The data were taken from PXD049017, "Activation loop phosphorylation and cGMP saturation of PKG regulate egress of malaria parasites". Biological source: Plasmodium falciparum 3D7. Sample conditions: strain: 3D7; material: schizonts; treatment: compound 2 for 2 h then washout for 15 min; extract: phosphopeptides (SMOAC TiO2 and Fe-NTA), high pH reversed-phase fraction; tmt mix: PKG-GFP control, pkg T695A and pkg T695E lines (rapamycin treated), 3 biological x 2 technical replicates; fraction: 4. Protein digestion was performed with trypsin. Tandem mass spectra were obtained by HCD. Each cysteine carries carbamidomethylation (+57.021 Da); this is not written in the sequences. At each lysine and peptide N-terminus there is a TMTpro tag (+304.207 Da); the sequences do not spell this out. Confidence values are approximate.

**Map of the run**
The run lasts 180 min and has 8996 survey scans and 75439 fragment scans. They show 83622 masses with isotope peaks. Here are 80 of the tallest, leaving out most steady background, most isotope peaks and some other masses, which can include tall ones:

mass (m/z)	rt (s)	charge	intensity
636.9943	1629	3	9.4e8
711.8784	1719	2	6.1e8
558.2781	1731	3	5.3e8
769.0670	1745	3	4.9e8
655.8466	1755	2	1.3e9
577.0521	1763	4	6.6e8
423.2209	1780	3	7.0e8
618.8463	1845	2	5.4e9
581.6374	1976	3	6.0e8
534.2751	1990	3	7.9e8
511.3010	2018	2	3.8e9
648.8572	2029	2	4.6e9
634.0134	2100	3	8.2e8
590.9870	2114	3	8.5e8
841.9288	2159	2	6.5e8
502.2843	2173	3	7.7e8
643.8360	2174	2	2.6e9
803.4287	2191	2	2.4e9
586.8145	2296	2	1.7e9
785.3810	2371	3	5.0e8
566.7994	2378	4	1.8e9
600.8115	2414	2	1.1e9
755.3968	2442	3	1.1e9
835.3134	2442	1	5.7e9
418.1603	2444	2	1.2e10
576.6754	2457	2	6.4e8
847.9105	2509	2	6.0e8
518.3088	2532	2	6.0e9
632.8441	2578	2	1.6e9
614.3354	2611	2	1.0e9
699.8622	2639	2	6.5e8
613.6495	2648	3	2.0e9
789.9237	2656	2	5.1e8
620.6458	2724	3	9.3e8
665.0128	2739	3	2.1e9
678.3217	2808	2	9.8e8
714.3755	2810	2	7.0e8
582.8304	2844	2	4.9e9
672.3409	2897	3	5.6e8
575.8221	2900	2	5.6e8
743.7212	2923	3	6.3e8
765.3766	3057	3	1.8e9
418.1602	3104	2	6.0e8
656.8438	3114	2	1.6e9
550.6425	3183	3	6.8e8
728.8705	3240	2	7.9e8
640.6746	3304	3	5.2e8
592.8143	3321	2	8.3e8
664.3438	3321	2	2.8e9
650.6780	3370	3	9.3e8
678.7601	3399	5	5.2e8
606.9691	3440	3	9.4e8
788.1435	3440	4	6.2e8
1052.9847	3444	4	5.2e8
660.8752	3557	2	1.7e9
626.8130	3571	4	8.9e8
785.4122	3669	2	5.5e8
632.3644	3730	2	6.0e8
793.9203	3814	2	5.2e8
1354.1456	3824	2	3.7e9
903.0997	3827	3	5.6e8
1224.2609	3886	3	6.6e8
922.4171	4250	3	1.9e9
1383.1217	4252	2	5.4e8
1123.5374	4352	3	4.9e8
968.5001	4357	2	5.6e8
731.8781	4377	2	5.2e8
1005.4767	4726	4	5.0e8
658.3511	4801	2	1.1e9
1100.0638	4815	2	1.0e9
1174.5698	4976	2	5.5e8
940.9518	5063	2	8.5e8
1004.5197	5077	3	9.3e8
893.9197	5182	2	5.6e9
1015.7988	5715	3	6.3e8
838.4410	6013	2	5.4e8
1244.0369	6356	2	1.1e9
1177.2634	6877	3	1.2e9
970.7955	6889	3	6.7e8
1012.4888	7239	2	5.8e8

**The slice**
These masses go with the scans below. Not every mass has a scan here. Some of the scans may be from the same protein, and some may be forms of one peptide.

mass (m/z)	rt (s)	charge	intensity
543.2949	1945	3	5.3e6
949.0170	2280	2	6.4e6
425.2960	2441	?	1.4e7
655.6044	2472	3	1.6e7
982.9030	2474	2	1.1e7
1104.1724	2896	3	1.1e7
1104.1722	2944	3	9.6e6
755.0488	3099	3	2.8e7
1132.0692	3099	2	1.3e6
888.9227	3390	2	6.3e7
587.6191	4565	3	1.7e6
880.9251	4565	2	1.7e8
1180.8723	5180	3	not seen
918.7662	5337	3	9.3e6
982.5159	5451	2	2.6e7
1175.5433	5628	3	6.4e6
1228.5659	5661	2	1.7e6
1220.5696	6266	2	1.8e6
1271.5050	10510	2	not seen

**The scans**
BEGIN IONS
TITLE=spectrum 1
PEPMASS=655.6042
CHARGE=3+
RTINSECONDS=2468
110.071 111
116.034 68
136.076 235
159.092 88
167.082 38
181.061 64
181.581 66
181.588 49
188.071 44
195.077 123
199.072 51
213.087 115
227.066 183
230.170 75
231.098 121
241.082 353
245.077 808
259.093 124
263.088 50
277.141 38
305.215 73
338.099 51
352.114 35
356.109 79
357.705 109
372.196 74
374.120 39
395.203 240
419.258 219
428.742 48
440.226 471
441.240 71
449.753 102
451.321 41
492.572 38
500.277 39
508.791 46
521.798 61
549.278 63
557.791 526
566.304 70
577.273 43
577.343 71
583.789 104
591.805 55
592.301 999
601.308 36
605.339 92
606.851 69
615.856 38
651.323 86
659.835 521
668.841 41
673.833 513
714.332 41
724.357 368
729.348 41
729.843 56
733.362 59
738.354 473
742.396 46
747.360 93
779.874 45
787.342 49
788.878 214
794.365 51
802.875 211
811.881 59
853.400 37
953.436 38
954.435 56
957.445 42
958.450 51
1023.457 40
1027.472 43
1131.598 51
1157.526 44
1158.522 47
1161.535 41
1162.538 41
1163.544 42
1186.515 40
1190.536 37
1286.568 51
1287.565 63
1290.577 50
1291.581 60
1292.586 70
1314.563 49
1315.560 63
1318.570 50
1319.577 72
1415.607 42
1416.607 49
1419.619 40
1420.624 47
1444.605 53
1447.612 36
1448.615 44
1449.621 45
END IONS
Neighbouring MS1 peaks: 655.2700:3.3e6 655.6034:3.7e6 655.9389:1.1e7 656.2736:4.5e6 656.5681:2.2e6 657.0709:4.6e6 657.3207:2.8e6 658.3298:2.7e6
Candidate: NWHRTDS[+79.9663]YEEED
How sure: near certain, 99%
Peaks accounted for:
* 110.071 = H immonium
* 116.034 = y1-H2O
* 136.076 = Y immonium
* 159.092 = W immonium
* 231.098 = internal EE-CO
* 241.082 = internal EE-H2O
* 245.077 = y2-H2O
* 259.093 = internal EE
* 263.088 = y2
* 305.215 = tag ion
* 374.120 = y3-H2O
* 419.258 = b1
* 441.240 = b4-NH3++
* 449.753 = b4++
* 500.277 = b5++
* 549.278 = b6-NH3++
* 557.791 = b6++
* 577.343 = a2
* 592.301 = b7-H3PO4++
* 605.339 = b2
* 673.833 = b8-H3PO4++
* 738.354 = b9-H3PO4++
* 742.396 = b3
* 787.342 = b9++
* 802.875 = b10-H3PO4++

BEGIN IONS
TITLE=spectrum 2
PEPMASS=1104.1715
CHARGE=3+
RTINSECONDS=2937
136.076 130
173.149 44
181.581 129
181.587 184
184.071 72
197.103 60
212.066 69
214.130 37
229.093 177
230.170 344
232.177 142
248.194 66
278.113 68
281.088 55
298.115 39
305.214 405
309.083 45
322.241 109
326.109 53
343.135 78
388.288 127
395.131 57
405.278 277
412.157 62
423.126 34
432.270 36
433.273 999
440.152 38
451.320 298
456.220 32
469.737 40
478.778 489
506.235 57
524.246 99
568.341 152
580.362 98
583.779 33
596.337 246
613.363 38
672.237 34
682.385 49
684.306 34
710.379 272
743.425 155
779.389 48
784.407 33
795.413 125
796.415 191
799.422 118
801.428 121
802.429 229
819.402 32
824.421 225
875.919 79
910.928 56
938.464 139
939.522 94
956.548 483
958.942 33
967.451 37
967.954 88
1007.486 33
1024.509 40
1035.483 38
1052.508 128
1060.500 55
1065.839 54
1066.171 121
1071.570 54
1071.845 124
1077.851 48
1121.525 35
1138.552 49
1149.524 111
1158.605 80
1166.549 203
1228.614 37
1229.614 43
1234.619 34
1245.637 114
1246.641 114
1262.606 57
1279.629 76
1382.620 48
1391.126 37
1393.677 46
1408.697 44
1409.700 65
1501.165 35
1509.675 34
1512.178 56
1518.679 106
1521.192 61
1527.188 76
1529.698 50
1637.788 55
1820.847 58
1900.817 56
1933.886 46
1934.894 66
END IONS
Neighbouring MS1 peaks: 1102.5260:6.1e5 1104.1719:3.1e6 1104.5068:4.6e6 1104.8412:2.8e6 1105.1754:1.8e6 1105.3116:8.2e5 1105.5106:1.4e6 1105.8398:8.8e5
Candidate: QYNNNNNINS[+79.9663]NNNYSSDGRYEK
How sure: near certain, 99%
Peaks accounted for:
* 136.076 = Y immonium
* 214.130 = internal GR
* 229.093 = internal NN
* 278.113 = internal YN
* 305.214 = tag ion
* 343.135 = internal NNN
* 395.131 = internal INS[+79.9663]
* 405.278 = a1
* 433.273 = b1
* 451.320 = y1
* 456.220 = internal NNNI
* 478.778 = y5++
* 506.235 = internal GRYE
* 568.341 = a2
* 580.362 = y2
* 596.337 = b2
* 682.385 = a3
* 710.379 = b3
* 743.425 = y3
* 824.421 = b4
* 875.919 = y12++
* 938.464 = b5
* 939.522 = y5-NH3
* 956.548 = y5
* 967.451 = y14-H3PO4++
* 1024.509 = a6
* 1035.483 = b6-NH3
* 1052.508 = b6
* 1071.570 = y6
* 1138.552 = a7
* 1149.524 = b7-NH3
* 1158.605 = y7
* 1166.549 = b7
* 1228.614 = y8-NH3
* 1229.614 = y8-NH3 13C
* 1245.637 = y8
* 1246.641 = y8 13C
* 1262.606 = b8-NH3
* 1279.629 = b8
* 1393.677 = b9
* 1408.697 = y9
* 1409.700 = y9 13C
* 1900.817 = y13-NH3
* 1933.886 = y14-H3PO4
* 1934.894 = y14-H3PO4 13C

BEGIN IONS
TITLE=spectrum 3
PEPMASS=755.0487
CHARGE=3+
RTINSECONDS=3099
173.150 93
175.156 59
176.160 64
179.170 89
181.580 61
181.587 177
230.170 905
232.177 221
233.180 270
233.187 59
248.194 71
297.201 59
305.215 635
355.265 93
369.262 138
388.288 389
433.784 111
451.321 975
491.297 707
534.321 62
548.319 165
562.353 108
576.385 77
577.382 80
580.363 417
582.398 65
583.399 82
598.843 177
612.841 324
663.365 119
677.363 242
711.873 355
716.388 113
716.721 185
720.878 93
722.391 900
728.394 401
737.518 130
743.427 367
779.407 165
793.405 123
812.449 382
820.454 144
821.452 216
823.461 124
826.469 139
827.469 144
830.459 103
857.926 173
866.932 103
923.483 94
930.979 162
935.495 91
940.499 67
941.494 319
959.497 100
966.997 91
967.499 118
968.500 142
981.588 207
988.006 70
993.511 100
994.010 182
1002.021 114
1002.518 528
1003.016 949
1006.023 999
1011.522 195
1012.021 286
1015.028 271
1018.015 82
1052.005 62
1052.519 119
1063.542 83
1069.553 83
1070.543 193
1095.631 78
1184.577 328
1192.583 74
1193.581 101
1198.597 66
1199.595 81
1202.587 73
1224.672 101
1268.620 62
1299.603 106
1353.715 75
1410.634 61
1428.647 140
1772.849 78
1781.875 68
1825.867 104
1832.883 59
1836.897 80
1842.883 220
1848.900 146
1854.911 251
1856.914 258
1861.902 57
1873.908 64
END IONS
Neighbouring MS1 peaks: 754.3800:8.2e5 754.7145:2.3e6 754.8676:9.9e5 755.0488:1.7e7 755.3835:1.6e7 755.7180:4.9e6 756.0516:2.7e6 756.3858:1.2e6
Candidate: KEDNEES[+79.9663]YEK
How sure: near certain, 99%
Peaks accounted for:
* 305.215 = tag ion
* 369.262 = b1++
* 433.784 = b2++
* 451.321 = y1
* 491.297 = b3++
* 548.319 = b4++
* 562.353 = y2-H2O
* 580.363 = y2
* 612.841 = b5++
* 677.363 = b6++
* 711.873 = b7-H3PO4++
* 722.391 = prec-H3PO4+++
* 737.518 = b1
* 743.427 = y3
* 793.405 = b8-H3PO4++
* 812.449 = y4-H3PO4
* 857.926 = b9-H3PO4++
* 941.494 = y5-H3PO4
* 981.588 = b3
* 1070.543 = y6-H3PO4
* 1095.631 = b4
* 1184.577 = y7-H3PO4
* 1224.672 = b5
* 1299.603 = y8-H3PO4
* 1353.715 = b6
* 1428.647 = y9-H3PO4

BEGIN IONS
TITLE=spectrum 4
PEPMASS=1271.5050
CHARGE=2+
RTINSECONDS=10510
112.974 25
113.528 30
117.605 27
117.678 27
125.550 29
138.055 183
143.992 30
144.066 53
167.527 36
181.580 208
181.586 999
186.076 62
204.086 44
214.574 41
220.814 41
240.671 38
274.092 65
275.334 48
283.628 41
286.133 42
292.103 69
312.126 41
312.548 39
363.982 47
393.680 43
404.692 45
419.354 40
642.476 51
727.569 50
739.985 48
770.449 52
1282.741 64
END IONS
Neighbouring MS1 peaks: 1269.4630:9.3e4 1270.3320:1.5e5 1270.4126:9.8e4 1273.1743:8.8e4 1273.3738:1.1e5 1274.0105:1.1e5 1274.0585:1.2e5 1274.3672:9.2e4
Candidate: no reliable match

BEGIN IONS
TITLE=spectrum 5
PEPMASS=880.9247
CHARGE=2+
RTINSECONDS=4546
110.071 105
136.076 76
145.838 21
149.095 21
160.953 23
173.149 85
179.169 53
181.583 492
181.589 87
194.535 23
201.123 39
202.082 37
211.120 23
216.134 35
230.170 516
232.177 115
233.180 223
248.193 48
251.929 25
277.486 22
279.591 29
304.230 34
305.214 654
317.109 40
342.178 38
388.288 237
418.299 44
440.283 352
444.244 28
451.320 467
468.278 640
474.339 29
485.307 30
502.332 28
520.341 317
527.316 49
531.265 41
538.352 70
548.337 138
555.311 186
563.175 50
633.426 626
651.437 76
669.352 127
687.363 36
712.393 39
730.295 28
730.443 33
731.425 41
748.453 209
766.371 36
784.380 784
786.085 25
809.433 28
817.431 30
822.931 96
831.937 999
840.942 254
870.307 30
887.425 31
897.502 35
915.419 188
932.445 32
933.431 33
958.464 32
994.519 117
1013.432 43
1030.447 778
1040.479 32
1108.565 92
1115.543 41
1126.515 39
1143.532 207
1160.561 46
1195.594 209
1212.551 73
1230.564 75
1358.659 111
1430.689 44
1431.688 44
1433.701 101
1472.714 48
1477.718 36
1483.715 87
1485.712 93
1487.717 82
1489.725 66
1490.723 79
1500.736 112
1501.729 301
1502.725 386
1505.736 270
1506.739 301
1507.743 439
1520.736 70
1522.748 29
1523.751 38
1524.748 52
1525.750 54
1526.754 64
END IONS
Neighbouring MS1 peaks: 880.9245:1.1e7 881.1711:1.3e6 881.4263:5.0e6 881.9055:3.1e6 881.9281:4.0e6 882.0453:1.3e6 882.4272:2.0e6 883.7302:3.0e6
Candidate: YSNDMDLS[+79.9663]K
How sure: near certain, 99%
Peaks accounted for:
* 136.076 = Y immonium
* 202.082 = internal SN
* 305.214 = tag ion
* 317.109 = internal SND
* 440.283 = a1
* 451.320 = y1
* 468.278 = b1
* 520.341 = y2-H3PO4
* 527.316 = a2
* 555.311 = b2
* 633.426 = y3-H3PO4
* 669.352 = b3
* 748.453 = y4-H3PO4
* 766.371 = b4-H2O
* 784.380 = b4
* 831.937 = prec-H3PO4++
* 887.425 = a5
* 915.419 = b5
* 994.519 = y6-H3PO4
* 1030.447 = b6
* 1108.565 = y7-H3PO4
* 1115.543 = a7
* 1126.515 = b7-NH3
* 1143.532 = b7
* 1195.594 = y8-H3PO4
* 1212.551 = b8-H3PO4

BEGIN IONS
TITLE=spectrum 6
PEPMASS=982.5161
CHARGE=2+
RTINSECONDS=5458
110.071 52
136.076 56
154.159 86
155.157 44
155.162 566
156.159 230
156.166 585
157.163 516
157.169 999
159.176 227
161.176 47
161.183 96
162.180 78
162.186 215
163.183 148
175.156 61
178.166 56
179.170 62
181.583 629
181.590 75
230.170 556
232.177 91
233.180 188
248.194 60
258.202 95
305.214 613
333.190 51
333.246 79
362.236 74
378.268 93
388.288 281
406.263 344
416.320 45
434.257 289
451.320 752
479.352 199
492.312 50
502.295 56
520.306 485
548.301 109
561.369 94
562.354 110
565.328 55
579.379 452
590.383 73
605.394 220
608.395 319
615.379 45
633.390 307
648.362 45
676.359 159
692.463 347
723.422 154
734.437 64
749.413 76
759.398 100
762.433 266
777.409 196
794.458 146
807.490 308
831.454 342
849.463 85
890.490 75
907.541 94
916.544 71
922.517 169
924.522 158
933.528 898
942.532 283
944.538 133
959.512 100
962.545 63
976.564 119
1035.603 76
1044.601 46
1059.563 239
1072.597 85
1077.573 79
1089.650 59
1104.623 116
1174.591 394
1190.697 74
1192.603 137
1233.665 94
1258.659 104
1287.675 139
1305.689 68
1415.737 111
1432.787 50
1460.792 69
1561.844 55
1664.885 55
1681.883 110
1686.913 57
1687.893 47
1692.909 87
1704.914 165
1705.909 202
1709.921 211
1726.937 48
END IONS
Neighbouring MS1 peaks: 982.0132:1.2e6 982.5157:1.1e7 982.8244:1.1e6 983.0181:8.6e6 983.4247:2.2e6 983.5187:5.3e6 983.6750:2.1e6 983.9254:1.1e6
Candidate: TNLES[+79.9663]IDDIQK
How sure: near certain, 99%
Peaks accounted for:
* 305.214 = tag ion
* 378.268 = a1
* 406.263 = b1
* 451.320 = y1
* 492.312 = a2
* 502.295 = b2-H2O
* 520.306 = b2
* 561.369 = y2-H2O
* 562.354 = y2-NH3
* 579.379 = y2
* 605.394 = a3
* 615.379 = b3-H2O
* 633.390 = b3
* 692.463 = y3
* 734.437 = a4
* 762.433 = b4
* 807.490 = y4
* 831.454 = b5-H3PO4
* 922.517 = y5
* 933.528 = prec-H3PO4++
* 944.538 = b6-H3PO4
* 1035.603 = y6
* 1059.563 = b7-H3PO4
* 1104.623 = y7-H3PO4
* 1174.591 = b8-H3PO4
* 1233.665 = y8-H3PO4
* 1287.675 = b9-H3PO4
* 1415.737 = b10-H3PO4
* 1460.792 = y10-H3PO4

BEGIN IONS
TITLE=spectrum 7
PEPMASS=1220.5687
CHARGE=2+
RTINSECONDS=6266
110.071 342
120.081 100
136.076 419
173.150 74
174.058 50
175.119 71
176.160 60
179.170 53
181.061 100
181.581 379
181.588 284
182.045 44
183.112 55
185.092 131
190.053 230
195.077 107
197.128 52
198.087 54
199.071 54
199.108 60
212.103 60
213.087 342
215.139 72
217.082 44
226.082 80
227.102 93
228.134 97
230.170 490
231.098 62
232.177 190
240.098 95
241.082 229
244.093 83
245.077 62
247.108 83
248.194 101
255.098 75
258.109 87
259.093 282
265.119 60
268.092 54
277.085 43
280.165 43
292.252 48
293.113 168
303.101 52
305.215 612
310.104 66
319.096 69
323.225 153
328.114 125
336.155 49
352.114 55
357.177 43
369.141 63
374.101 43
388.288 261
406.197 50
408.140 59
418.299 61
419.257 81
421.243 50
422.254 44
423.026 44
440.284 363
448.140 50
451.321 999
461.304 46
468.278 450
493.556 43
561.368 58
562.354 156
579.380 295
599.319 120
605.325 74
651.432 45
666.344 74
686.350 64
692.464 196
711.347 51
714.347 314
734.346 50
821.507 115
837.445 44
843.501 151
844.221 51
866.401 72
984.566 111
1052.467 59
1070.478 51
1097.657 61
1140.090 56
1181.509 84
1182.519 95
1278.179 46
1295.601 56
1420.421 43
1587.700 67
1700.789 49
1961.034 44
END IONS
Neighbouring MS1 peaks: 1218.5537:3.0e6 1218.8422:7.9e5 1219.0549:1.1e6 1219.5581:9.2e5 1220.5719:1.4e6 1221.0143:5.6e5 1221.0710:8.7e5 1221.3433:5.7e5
Candidate: YMDM[+15.9949]S[+79.9663]GEELYEIQK
How sure: near certain, 99%
Peaks accounted for:
* 136.076 = Y immonium
* 305.215 = tag ion
* 406.197 = internal ELY
* 440.284 = a1
* 451.321 = y1
* 468.278 = b1
* 561.368 = y2-H2O
* 562.354 = y2-NH3
* 579.380 = y2
* 599.319 = b2
* 686.350 = a3
* 692.464 = y3
* 714.347 = b3
* 821.507 = y4
* 984.566 = y5
* 1097.657 = y6

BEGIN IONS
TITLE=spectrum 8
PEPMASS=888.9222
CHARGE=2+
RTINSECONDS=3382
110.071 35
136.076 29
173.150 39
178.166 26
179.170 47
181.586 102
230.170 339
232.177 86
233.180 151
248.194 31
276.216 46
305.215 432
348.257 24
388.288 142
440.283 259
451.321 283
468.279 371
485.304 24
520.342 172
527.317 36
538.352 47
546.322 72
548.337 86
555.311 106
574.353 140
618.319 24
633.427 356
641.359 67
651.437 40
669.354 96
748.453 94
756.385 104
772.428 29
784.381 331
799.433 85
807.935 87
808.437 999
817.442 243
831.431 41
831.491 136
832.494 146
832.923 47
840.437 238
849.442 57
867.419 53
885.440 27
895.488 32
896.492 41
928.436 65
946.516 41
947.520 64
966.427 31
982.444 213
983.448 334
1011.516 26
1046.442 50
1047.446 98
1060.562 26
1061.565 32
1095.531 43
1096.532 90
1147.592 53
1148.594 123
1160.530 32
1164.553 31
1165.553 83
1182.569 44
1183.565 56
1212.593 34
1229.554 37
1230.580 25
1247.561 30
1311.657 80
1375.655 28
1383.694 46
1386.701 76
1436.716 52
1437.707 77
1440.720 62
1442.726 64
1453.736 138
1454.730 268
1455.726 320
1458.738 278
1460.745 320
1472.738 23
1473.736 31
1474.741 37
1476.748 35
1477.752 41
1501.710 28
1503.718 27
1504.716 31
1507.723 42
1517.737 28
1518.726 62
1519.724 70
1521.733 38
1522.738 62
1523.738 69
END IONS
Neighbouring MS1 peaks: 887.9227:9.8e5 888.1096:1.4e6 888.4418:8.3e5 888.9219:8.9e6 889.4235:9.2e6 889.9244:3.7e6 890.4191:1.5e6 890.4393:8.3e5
Relative to scan 5, the neutral mass is about 15.99 Da heavier. Shared peaks include that scan's b1, b2, b3, b4 and y1. Moved by the same mass: that scan's b6 to 1046.442.
Candidate: YSNDM[+15.9949]DLS[+79.9663]K
How sure: near certain, 99%
Peaks accounted for:
* 136.076 = Y immonium
* 305.215 = tag ion
* 440.283 = a1
* 451.321 = y1
* 468.279 = b1
* 520.342 = y2-H3PO4
* 527.317 = a2
* 555.311 = b2
* 618.319 = y2
* 633.427 = y3-H3PO4
* 641.359 = a3
* 669.354 = b3
* 748.453 = y4-H3PO4
* 756.385 = a4
* 784.381 = b4
* 867.419 = b5-CH4SO
* 895.488 = y5-H3PO4
* 982.444 = b6-CH4SO
* 1046.442 = b6
* 1095.531 = b7-CH4SO

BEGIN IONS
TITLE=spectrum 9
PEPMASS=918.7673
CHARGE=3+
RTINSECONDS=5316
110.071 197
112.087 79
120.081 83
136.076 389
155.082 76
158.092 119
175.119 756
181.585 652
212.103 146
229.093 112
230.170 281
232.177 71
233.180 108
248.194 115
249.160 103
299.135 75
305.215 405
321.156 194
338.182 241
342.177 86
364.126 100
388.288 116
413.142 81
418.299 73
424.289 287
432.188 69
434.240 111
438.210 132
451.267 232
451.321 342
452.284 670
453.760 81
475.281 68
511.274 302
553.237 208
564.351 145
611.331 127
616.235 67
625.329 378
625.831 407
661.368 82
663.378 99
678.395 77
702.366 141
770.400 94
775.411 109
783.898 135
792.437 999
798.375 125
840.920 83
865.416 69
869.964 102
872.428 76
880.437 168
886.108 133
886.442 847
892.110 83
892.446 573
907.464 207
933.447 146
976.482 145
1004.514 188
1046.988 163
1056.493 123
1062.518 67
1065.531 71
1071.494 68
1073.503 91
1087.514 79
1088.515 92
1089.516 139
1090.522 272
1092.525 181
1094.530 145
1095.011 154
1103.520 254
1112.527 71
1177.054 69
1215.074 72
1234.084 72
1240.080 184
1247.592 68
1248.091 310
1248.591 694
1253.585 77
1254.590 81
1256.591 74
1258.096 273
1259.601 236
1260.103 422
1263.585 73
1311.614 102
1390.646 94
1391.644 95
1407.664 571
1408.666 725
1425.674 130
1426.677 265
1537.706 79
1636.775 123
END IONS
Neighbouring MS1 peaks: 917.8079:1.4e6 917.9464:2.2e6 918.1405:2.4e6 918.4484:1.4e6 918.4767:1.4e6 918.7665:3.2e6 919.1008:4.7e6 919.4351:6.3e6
Candidate: FPNSRDVEPGYNS[+79.9663]DNNILYR
How sure: near certain, 99%
Peaks accounted for:
* 112.087 = R-NH3 immonium
* 120.081 = F immonium
* 136.076 = Y immonium
* 158.092 = y1-NH3
* 175.119 = y1
* 299.135 = internal PNS
* 305.215 = tag ion
* 321.156 = y2-NH3
* 338.182 = y2
* 342.177 = internal NNI
* 424.289 = a1
* 432.188 = internal PGYN
* 434.240 = y3-NH3
* 451.267 = y3
* 452.284 = b1
* 453.760 = b5++
* 511.274 = b6++
* 564.351 = y4
* 625.329 = b8++
* 625.831 = b8++ 13C
* 661.368 = y5-NH3
* 663.378 = b3
* 678.395 = y5
* 702.366 = b10++
* 775.411 = y6-NH3
* 783.898 = b11++
* 792.437 = y6
* 840.920 = b12++
* 886.108 = prec-H3PO4+++
* 907.464 = y7
* 976.482 = y8-H3PO4
* 1004.514 = b6-NH3
* 1046.988 = b16-H3PO4++
* 1090.522 = y9-H3PO4
* 1103.520 = b17-H3PO4++
* 1253.585 = y10-H3PO4
* 1254.590 = y10-H3PO4 13C
* 1407.664 = y12-H3PO4
* 1408.666 = y12-H3PO4 13C

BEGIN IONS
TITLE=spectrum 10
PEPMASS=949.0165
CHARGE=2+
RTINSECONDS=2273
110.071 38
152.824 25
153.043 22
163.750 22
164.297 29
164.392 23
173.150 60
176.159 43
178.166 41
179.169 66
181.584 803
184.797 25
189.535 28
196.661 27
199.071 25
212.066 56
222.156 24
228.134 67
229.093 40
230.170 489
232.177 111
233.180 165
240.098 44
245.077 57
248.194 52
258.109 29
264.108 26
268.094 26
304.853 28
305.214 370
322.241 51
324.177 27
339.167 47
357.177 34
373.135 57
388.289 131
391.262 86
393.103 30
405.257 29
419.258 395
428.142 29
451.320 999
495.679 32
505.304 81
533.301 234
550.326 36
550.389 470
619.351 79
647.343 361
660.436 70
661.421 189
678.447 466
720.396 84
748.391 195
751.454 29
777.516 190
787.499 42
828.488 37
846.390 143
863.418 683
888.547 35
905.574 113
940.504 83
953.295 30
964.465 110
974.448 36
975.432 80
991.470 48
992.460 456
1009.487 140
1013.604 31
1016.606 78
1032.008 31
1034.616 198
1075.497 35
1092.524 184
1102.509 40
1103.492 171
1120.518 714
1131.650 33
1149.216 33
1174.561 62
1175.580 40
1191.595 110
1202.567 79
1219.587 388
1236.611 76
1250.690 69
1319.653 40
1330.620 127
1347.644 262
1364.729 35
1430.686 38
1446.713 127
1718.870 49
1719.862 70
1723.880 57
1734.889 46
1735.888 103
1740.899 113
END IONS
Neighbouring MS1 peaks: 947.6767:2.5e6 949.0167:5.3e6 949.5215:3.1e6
Candidate: NNNTDEQVQVK
How sure: near certain, 99%
Peaks accounted for:
* 228.134 = internal QV
* 229.093 = internal NN
* 240.098 = internal EQ-H2O
* 245.077 = internal DE
* 258.109 = internal EQ
* 305.214 = tag ion
* 339.167 = internal EQV-H2O
* 357.177 = internal EQV
* 373.135 = internal DEQ
* 391.262 = a1
* 419.258 = b1
* 451.320 = y1
* 505.304 = a2
* 533.301 = b2
* 550.389 = y2
* 619.351 = a3
* 647.343 = b3
* 660.436 = y3-H2O
* 661.421 = y3-NH3
* 678.447 = y3
* 720.396 = a4
* 748.391 = b4
* 777.516 = y4
* 846.390 = b5-NH3
* 863.418 = b5
* 888.547 = y5-NH3
* 905.574 = y5
* 940.504 = prec-NH3++
* 964.465 = a6
* 974.448 = b6-H2O
* 975.432 = b6-NH3
* 992.460 = b6
* 1016.606 = y6-H2O
* 1034.616 = y6
* 1092.524 = a7
* 1102.509 = b7-H2O
* 1103.492 = b7-NH3
* 1120.518 = b7
* 1191.595 = a8
* 1202.567 = b8-NH3
* 1219.587 = b8
* 1250.690 = y8
* 1319.653 = a9
* 1330.620 = b9-NH3
* 1347.644 = b9
* 1364.729 = y9
* 1446.713 = b10

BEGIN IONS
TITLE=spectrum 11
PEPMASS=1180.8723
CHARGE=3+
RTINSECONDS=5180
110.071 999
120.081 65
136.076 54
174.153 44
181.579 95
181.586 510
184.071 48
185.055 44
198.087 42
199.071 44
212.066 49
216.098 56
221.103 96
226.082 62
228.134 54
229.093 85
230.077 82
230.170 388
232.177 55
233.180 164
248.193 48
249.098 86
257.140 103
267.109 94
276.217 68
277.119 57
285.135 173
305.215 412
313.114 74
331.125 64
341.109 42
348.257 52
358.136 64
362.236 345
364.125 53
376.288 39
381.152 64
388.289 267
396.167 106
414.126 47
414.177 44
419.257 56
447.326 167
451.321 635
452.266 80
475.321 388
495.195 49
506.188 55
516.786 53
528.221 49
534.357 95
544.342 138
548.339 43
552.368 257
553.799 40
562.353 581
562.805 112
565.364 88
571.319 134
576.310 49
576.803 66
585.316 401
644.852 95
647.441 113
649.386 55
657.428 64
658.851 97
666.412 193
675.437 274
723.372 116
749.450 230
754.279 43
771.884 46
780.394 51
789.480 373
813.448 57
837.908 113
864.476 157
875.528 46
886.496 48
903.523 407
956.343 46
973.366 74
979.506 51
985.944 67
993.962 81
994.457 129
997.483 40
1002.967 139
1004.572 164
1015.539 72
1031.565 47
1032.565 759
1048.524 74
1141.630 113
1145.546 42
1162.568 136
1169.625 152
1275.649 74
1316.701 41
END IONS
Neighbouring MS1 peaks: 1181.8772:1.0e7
Candidate: GISLNNEHFENDTNDVLNS[+79.9663]DDM[+15.9949]NTK
How sure: very likely, 95%
Peaks accounted for:
* 110.071 = H immonium
* 120.081 = F immonium
* 198.087 = internal TN-H2O
* 216.098 = internal TN
* 228.134 = internal LN
* 229.093 = internal NN
* 230.077 = internal ND
* 249.098 = internal EH-H2O
* 257.140 = internal HF-CO
* 267.109 = internal EH
* 277.119 = internal FE
* 285.135 = internal HF
* 305.215 = tag ion
* 313.114 = internal NDT-H2O
* 331.125 = internal NDT
* 358.136 = internal NNE
* 362.236 = b1
* 381.152 = internal NEH
* 396.167 = internal EHF-H2O
* 414.177 = internal EHF
* 447.326 = a2
* 451.321 = y1
* 475.321 = b2
* 495.195 = internal NNEH
* 506.188 = internal FEND
* 528.221 = internal NEHF
* 534.357 = a3
* 544.342 = b3-H2O
* 552.368 = y2
* 562.353 = b3
* 576.310 = b8-H2O++
* 576.803 = b8-NH3++
* 585.316 = b8++
* 647.441 = a4
* 649.386 = y3-NH3
* 657.428 = b4-H2O
* 658.851 = b9++
* 666.412 = y3
* 675.437 = b4
* 723.372 = b10++
* 749.450 = y4-CH4SO
* 771.884 = b11-NH3++
* 780.394 = b11++
* 789.480 = b5
* 813.448 = y4
* 837.908 = b12++
* 864.476 = y5-CH4SO
* 875.528 = a6
* 886.496 = b6-NH3
* 903.523 = b6
* 979.506 = y6-CH4SO
* 993.962 = b15-H2O++
* 994.457 = b15-NH3++
* 1002.967 = b15++
* 1004.572 = a7
* 1015.539 = b7-NH3
* 1032.565 = b7
* 1141.630 = a8
* 1169.625 = b8
* 1316.701 = b9

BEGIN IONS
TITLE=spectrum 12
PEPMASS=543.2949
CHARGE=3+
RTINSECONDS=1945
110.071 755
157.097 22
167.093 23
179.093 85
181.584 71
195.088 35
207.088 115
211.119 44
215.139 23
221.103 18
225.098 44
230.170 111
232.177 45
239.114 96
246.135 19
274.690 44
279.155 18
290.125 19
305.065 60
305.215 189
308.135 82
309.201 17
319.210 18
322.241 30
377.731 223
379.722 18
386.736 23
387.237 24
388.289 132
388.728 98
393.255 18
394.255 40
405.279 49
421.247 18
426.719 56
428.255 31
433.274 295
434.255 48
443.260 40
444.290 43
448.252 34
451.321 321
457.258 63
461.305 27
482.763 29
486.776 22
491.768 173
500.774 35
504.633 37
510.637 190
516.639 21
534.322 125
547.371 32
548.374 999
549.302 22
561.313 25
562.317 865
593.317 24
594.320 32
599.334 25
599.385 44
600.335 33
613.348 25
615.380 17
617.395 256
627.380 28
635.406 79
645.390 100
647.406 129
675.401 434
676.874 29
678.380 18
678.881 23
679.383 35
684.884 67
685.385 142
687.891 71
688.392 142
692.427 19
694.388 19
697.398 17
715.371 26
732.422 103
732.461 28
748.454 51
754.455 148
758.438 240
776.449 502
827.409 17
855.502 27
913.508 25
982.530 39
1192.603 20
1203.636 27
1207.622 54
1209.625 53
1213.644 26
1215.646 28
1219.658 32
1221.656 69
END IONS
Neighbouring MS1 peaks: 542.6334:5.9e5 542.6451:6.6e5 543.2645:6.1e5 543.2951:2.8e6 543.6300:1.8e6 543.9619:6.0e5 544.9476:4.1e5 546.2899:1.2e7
Candidate: QEITHS[+79.9663]PK
How sure: near certain, 99%
Peaks accounted for:
* 110.071 = H immonium
* 211.119 = internal TH-CO
* 215.139 = internal IT
* 221.103 = internal TH-H2O
* 239.114 = internal TH
* 274.690 = y2++
* 305.065 = internal HS[+79.9663]
* 305.215 = tag ion
* 309.201 = y3-H3PO4++
* 377.731 = y4-H3PO4++
* 405.279 = a1
* 426.719 = y4++
* 428.255 = y5-H3PO4++
* 433.274 = b1
* 448.252 = b5-H2O++
* 451.321 = y1
* 457.258 = b5++
* 491.768 = b6-H3PO4++
* 510.637 = prec-H3PO4+++
* 534.322 = a2
* 548.374 = y2
* 562.317 = b2
* 617.395 = y3-H3PO4
* 647.406 = a3
* 675.401 = b3
* 715.371 = y3
* 748.454 = a4
* 754.455 = y4-H3PO4
* 758.438 = b4-H2O
* 776.449 = b4
* 855.502 = y5-H3PO4
* 913.508 = b5
* 982.530 = b6-H3PO4

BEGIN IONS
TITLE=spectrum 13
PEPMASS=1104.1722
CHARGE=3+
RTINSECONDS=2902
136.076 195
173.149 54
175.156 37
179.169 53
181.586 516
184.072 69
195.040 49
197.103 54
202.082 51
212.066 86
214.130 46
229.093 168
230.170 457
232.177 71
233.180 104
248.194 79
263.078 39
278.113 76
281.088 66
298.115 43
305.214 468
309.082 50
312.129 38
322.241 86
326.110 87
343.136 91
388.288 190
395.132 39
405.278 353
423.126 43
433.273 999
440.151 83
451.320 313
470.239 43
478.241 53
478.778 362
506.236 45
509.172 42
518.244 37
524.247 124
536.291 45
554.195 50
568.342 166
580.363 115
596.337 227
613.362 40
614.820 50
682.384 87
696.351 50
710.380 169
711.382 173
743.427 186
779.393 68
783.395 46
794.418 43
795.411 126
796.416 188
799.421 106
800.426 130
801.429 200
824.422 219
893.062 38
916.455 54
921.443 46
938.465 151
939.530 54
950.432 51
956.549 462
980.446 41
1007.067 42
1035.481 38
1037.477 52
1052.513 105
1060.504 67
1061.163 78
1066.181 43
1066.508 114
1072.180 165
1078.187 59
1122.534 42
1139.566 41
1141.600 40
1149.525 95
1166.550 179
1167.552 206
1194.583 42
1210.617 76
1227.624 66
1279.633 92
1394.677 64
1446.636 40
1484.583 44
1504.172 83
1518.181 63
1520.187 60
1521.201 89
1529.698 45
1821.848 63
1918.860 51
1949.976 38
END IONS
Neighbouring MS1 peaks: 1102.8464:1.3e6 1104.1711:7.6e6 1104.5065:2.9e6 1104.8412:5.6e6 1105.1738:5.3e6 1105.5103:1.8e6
Candidate: QYNNNNNINSNNNYS[+79.9663]SDGRYEK
How sure: long shot, 35%
Other possibilities: QYNNNNNINSNNNYSS[+79.9663]DGRYEK [long shot, 25%]; QYNNNNNINS[+79.9663]NNNYSSDGRYEK [long shot, 20%]; QYNNNNNINSNNNY[+79.9663]SSDGRYEK [long shot, 20%]
Peaks accounted for (first sequence):
* 136.076 = Y immonium
* 184.072 = internal NS-H2O
* 202.082 = internal NS
* 214.130 = internal GR
* 229.093 = internal NN
* 278.113 = internal YN
* 305.214 = tag ion
* 343.136 = internal NNN
* 405.278 = a1
* 433.273 = b1
* 451.320 = y1
* 478.778 = y5++
* 506.236 = internal GRYE
* 536.291 = y6++
* 568.342 = a2
* 580.363 = y2
* 596.337 = b2
* 682.384 = a3
* 710.380 = b3
* 743.427 = y3
* 824.422 = b4
* 921.443 = b5-NH3
* 938.465 = b5
* 939.530 = y5-NH3
* 956.549 = y5
* 1035.481 = b6-NH3
* 1052.513 = b6
* 1149.525 = b7-NH3
* 1166.550 = b7
* 1167.552 = b7 13C
* 1227.624 = y8-H3PO4
* 1279.633 = b8

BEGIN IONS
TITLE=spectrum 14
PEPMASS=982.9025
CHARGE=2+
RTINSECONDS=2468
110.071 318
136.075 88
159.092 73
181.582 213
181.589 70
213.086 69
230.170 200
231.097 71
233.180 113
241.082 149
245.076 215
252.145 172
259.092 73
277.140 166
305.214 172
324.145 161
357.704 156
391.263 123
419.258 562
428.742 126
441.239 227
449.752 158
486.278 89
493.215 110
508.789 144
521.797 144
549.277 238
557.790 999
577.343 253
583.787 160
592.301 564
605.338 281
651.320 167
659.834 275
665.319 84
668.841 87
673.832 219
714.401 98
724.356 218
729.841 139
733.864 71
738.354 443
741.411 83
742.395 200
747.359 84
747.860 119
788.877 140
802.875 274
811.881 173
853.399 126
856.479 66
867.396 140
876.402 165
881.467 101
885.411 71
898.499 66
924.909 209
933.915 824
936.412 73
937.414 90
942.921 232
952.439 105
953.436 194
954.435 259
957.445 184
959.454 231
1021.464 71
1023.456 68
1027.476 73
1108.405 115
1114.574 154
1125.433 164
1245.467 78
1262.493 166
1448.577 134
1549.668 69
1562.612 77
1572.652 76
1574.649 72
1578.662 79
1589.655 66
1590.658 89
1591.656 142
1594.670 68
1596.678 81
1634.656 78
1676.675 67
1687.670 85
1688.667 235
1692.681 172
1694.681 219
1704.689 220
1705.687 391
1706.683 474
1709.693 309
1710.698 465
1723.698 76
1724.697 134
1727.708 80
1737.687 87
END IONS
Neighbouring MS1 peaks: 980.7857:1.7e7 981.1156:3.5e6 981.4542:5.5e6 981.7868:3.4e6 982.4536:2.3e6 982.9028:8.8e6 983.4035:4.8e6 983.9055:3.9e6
Same neutral mass as scan 1, at another charge and at about the same time. The peaks in common include that scan's b1, b2, b3 and b6++.
Candidate: NWHRTDS[+79.9663]YEEED
How sure: near certain, 99%
Peaks accounted for:
* 110.071 = H immonium
* 136.075 = Y immonium
* 159.092 = W immonium
* 245.076 = y2-H2O
* 305.214 = tag ion
* 391.263 = a1
* 419.258 = b1
* 549.277 = b6-NH3++
* 557.790 = b6++
* 577.343 = a2
* 592.301 = b7-H3PO4++
* 605.338 = b2
* 673.832 = b8-H3PO4++
* 714.401 = a3
* 738.354 = b9-H3PO4++
* 742.395 = b3
* 802.875 = b10-H3PO4++
* 867.396 = b11-H3PO4++
* 881.467 = b4-NH3
* 898.499 = b4
* 933.915 = prec-H3PO4++
* 1114.574 = b6
* 1125.433 = y9-H3PO4
* 1262.493 = y10-H3PO4
* 1448.577 = y11-H3PO4

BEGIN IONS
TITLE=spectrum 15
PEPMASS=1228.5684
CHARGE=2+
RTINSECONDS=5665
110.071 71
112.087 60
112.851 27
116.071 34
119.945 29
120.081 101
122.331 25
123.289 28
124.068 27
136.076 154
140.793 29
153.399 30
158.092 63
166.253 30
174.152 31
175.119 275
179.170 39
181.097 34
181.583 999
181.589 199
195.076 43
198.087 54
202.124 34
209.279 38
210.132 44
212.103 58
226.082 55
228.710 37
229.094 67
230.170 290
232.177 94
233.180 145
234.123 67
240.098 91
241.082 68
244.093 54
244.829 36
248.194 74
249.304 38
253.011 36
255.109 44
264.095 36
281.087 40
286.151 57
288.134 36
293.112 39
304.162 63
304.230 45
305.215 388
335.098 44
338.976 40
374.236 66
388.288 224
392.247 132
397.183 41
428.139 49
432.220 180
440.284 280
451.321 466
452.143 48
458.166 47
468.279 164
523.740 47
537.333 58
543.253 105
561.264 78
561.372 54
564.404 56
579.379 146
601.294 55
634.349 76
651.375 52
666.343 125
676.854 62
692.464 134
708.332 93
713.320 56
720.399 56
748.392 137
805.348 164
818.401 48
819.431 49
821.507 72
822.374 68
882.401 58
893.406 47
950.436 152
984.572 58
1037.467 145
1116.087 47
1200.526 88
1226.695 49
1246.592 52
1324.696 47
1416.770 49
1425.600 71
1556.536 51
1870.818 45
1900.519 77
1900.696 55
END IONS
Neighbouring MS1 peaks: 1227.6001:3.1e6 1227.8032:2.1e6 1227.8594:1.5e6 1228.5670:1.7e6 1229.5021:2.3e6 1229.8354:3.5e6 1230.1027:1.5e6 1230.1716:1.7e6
Relative to scan 7, the neutral mass is about 16.00 Da heavier. Recurring here: scan 7's b1, y1, y2, y3, y4 and y5.
Candidate: YM[+15.9949]DM[+15.9949]S[+79.9663]GEELYEIQK
How sure: near certain, 99%
Peaks accounted for:
* 136.076 = Y immonium
* 305.215 = tag ion
* 440.284 = a1
* 451.321 = y1
* 468.279 = b1
* 561.372 = y2-H2O
* 579.379 = y2
* 666.343 = b3-CH4SO
* 692.464 = y3
* 821.507 = y4
* 984.572 = y5
* 1226.695 = y7

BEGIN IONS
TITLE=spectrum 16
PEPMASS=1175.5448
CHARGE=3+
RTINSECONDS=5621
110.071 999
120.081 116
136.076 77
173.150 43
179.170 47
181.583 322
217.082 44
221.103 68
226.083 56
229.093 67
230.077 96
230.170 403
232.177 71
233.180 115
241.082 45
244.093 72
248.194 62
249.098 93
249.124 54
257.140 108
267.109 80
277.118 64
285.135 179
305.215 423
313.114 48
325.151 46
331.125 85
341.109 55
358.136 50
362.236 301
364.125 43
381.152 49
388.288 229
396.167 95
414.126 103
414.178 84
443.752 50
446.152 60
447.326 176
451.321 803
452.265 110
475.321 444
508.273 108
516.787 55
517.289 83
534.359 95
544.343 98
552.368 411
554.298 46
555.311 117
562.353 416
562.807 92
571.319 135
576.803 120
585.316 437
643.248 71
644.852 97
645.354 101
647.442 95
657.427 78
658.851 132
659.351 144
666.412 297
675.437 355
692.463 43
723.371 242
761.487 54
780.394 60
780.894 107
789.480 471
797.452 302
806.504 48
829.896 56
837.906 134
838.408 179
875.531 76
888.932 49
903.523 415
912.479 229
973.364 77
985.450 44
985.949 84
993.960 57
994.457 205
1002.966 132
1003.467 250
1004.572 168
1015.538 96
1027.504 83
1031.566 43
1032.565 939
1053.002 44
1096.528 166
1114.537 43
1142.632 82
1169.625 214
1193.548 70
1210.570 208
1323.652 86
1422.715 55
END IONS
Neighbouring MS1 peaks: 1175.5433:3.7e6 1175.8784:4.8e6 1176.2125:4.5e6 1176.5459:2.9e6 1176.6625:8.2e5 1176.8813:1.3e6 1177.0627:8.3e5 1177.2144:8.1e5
Against scan 11, the neutral mass is about 15.98 Da lighter. The peaks in common include that scan's b9++, b10++, b11++, b12++, b15++, y1, y2 and y3. Moved by the same mass: scan 11's y4 to 797.452.
Candidate: GISLNNEHFENDTNDVLNS[+79.9663]DDMNTK
How sure: near certain, 99%
Peaks accounted for:
* 110.071 = H immonium
* 120.081 = F immonium
* 217.082 = internal DT
* 226.083 = internal NE-H2O
* 229.093 = internal NN
* 230.077 = internal ND
* 244.093 = internal NE
* 249.098 = internal EH-H2O
* 249.124 = internal FE-CO
* 257.140 = internal HF-CO
* 267.109 = internal EH
* 277.118 = internal FE
* 285.135 = internal HF
* 305.215 = tag ion
* 313.114 = internal NDT-H2O
* 331.125 = internal NDT
* 358.136 = internal NNE
* 362.236 = b1
* 381.152 = internal NEH
* 396.167 = internal EHF-H2O
* 414.178 = internal EHF
* 446.152 = internal DTND
* 447.326 = a2
* 451.321 = y1
* 475.321 = b2
* 534.359 = a3
* 544.343 = b3-H2O
* 552.368 = y2
* 562.353 = b3
* 576.803 = b8-NH3++
* 585.316 = b8++
* 647.442 = a4
* 657.427 = b4-H2O
* 658.851 = b9++
* 659.351 = b9++ 13C
* 666.412 = y3
* 675.437 = b4
* 723.371 = b10++
* 761.487 = a5
* 780.394 = b11++
* 780.894 = b11++ 13C
* 789.480 = b5
* 797.452 = y4
* 837.906 = b12++
* 838.408 = b12++ 13C
* 875.531 = a6
* 903.523 = b6
* 912.479 = y5
* 993.960 = b15-H2O++
* 994.457 = b15-NH3++
* 1002.966 = b15++
* 1003.467 = b15++ 13C
* 1004.572 = a7
* 1015.538 = b7-NH3
* 1027.504 = y6
* 1032.565 = b7
* 1096.528 = y7-H3PO4
* 1169.625 = b8
* 1210.570 = y8-H3PO4
* 1323.652 = y9-H3PO4
* 1422.715 = y10-H3PO4

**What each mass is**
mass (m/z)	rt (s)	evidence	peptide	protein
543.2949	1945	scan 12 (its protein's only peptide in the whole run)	QEITHS[+79.9663]PK	HRDC domain-containing protein (Q8ILS5) (rests on one peptide)
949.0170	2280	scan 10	NNNTDEQVQVK	Dynamin-like protein, putative (Q8I5M3)
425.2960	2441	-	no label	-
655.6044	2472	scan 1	NWHRTDS[+79.9663]YEEED	Dynamin-like protein, putative (Q8I5M3)
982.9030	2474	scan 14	NWHRTDS[+79.9663]YEEED	Dynamin-like protein, putative (Q8I5M3)
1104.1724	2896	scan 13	QYNNNNNINSNNNYS[+79.9663]SDGRYEK (site uncertain)	Vacuolar protein sorting-associated protein 45 (O96243)
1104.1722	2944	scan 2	QYNNNNNINS[+79.9663]NNNYSSDGRYEK	Vacuolar protein sorting-associated protein 45 (O96243)
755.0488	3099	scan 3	KEDNEES[+79.9663]YEK	DNA2/NAM7 helicase, putative (Q8IJU3)
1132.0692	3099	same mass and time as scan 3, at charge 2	KEDNEES[+79.9663]YEK	DNA2/NAM7 helicase, putative (Q8IJU3)
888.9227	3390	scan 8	YSNDM[+15.9949]DLS[+79.9663]K	Dynamin-like protein, putative (Q8I5M3)
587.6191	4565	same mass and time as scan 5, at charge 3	YSNDMDLS[+79.9663]K	Dynamin-like protein, putative (Q8I5M3)
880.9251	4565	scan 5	YSNDMDLS[+79.9663]K	Dynamin-like protein, putative (Q8I5M3)
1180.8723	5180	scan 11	GISLNNEHFENDTNDVLNS[+79.9663]DDM[+15.9949]NTK	DNA2/NAM7 helicase, putative (Q8IJU3)
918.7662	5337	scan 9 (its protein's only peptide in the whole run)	FPNSRDVEPGYNS[+79.9663]DNNILYR	Uncharacterized protein (A0A5K1K8J1) (rests on one peptide)
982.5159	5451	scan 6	TNLES[+79.9663]IDDIQK	Vacuolar protein sorting-associated protein 45 (O96243)
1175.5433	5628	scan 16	GISLNNEHFENDTNDVLNS[+79.9663]DDMNTK	DNA2/NAM7 helicase, putative (Q8IJU3)
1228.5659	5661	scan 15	YM[+15.9949]DM[+15.9949]S[+79.9663]GEELYEIQK	DNA2/NAM7 helicase, putative (Q8IJU3)
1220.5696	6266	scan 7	YMDM[+15.9949]S[+79.9663]GEELYEIQK	DNA2/NAM7 helicase, putative (Q8IJU3)
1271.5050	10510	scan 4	no label	-

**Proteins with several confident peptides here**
- Scans 1, 5, 8, 10 and 14: 3 peptides of Dynamin-like protein, putative (PF3D7_1218500, Q8I5M3). These scans cover residues 461-469, 561-571 and 1050-1061 of its 1061 residues.
- Scans 2, 6 and 13: 2 peptides of Vacuolar protein sorting-associated protein 45 (PF3D7_0216400, O96243). These scans cover residues 198-219 and 470-480 of its 722 residues.
- Scans 3, 7, 11, 15 and 16: 3 peptides of DNA2/NAM7 helicase, putative (PF3D7_1010200, Q8IJU3). These scans cover residues 1618-1631, 1745-1769 and 1773-1782 of its 1839 residues.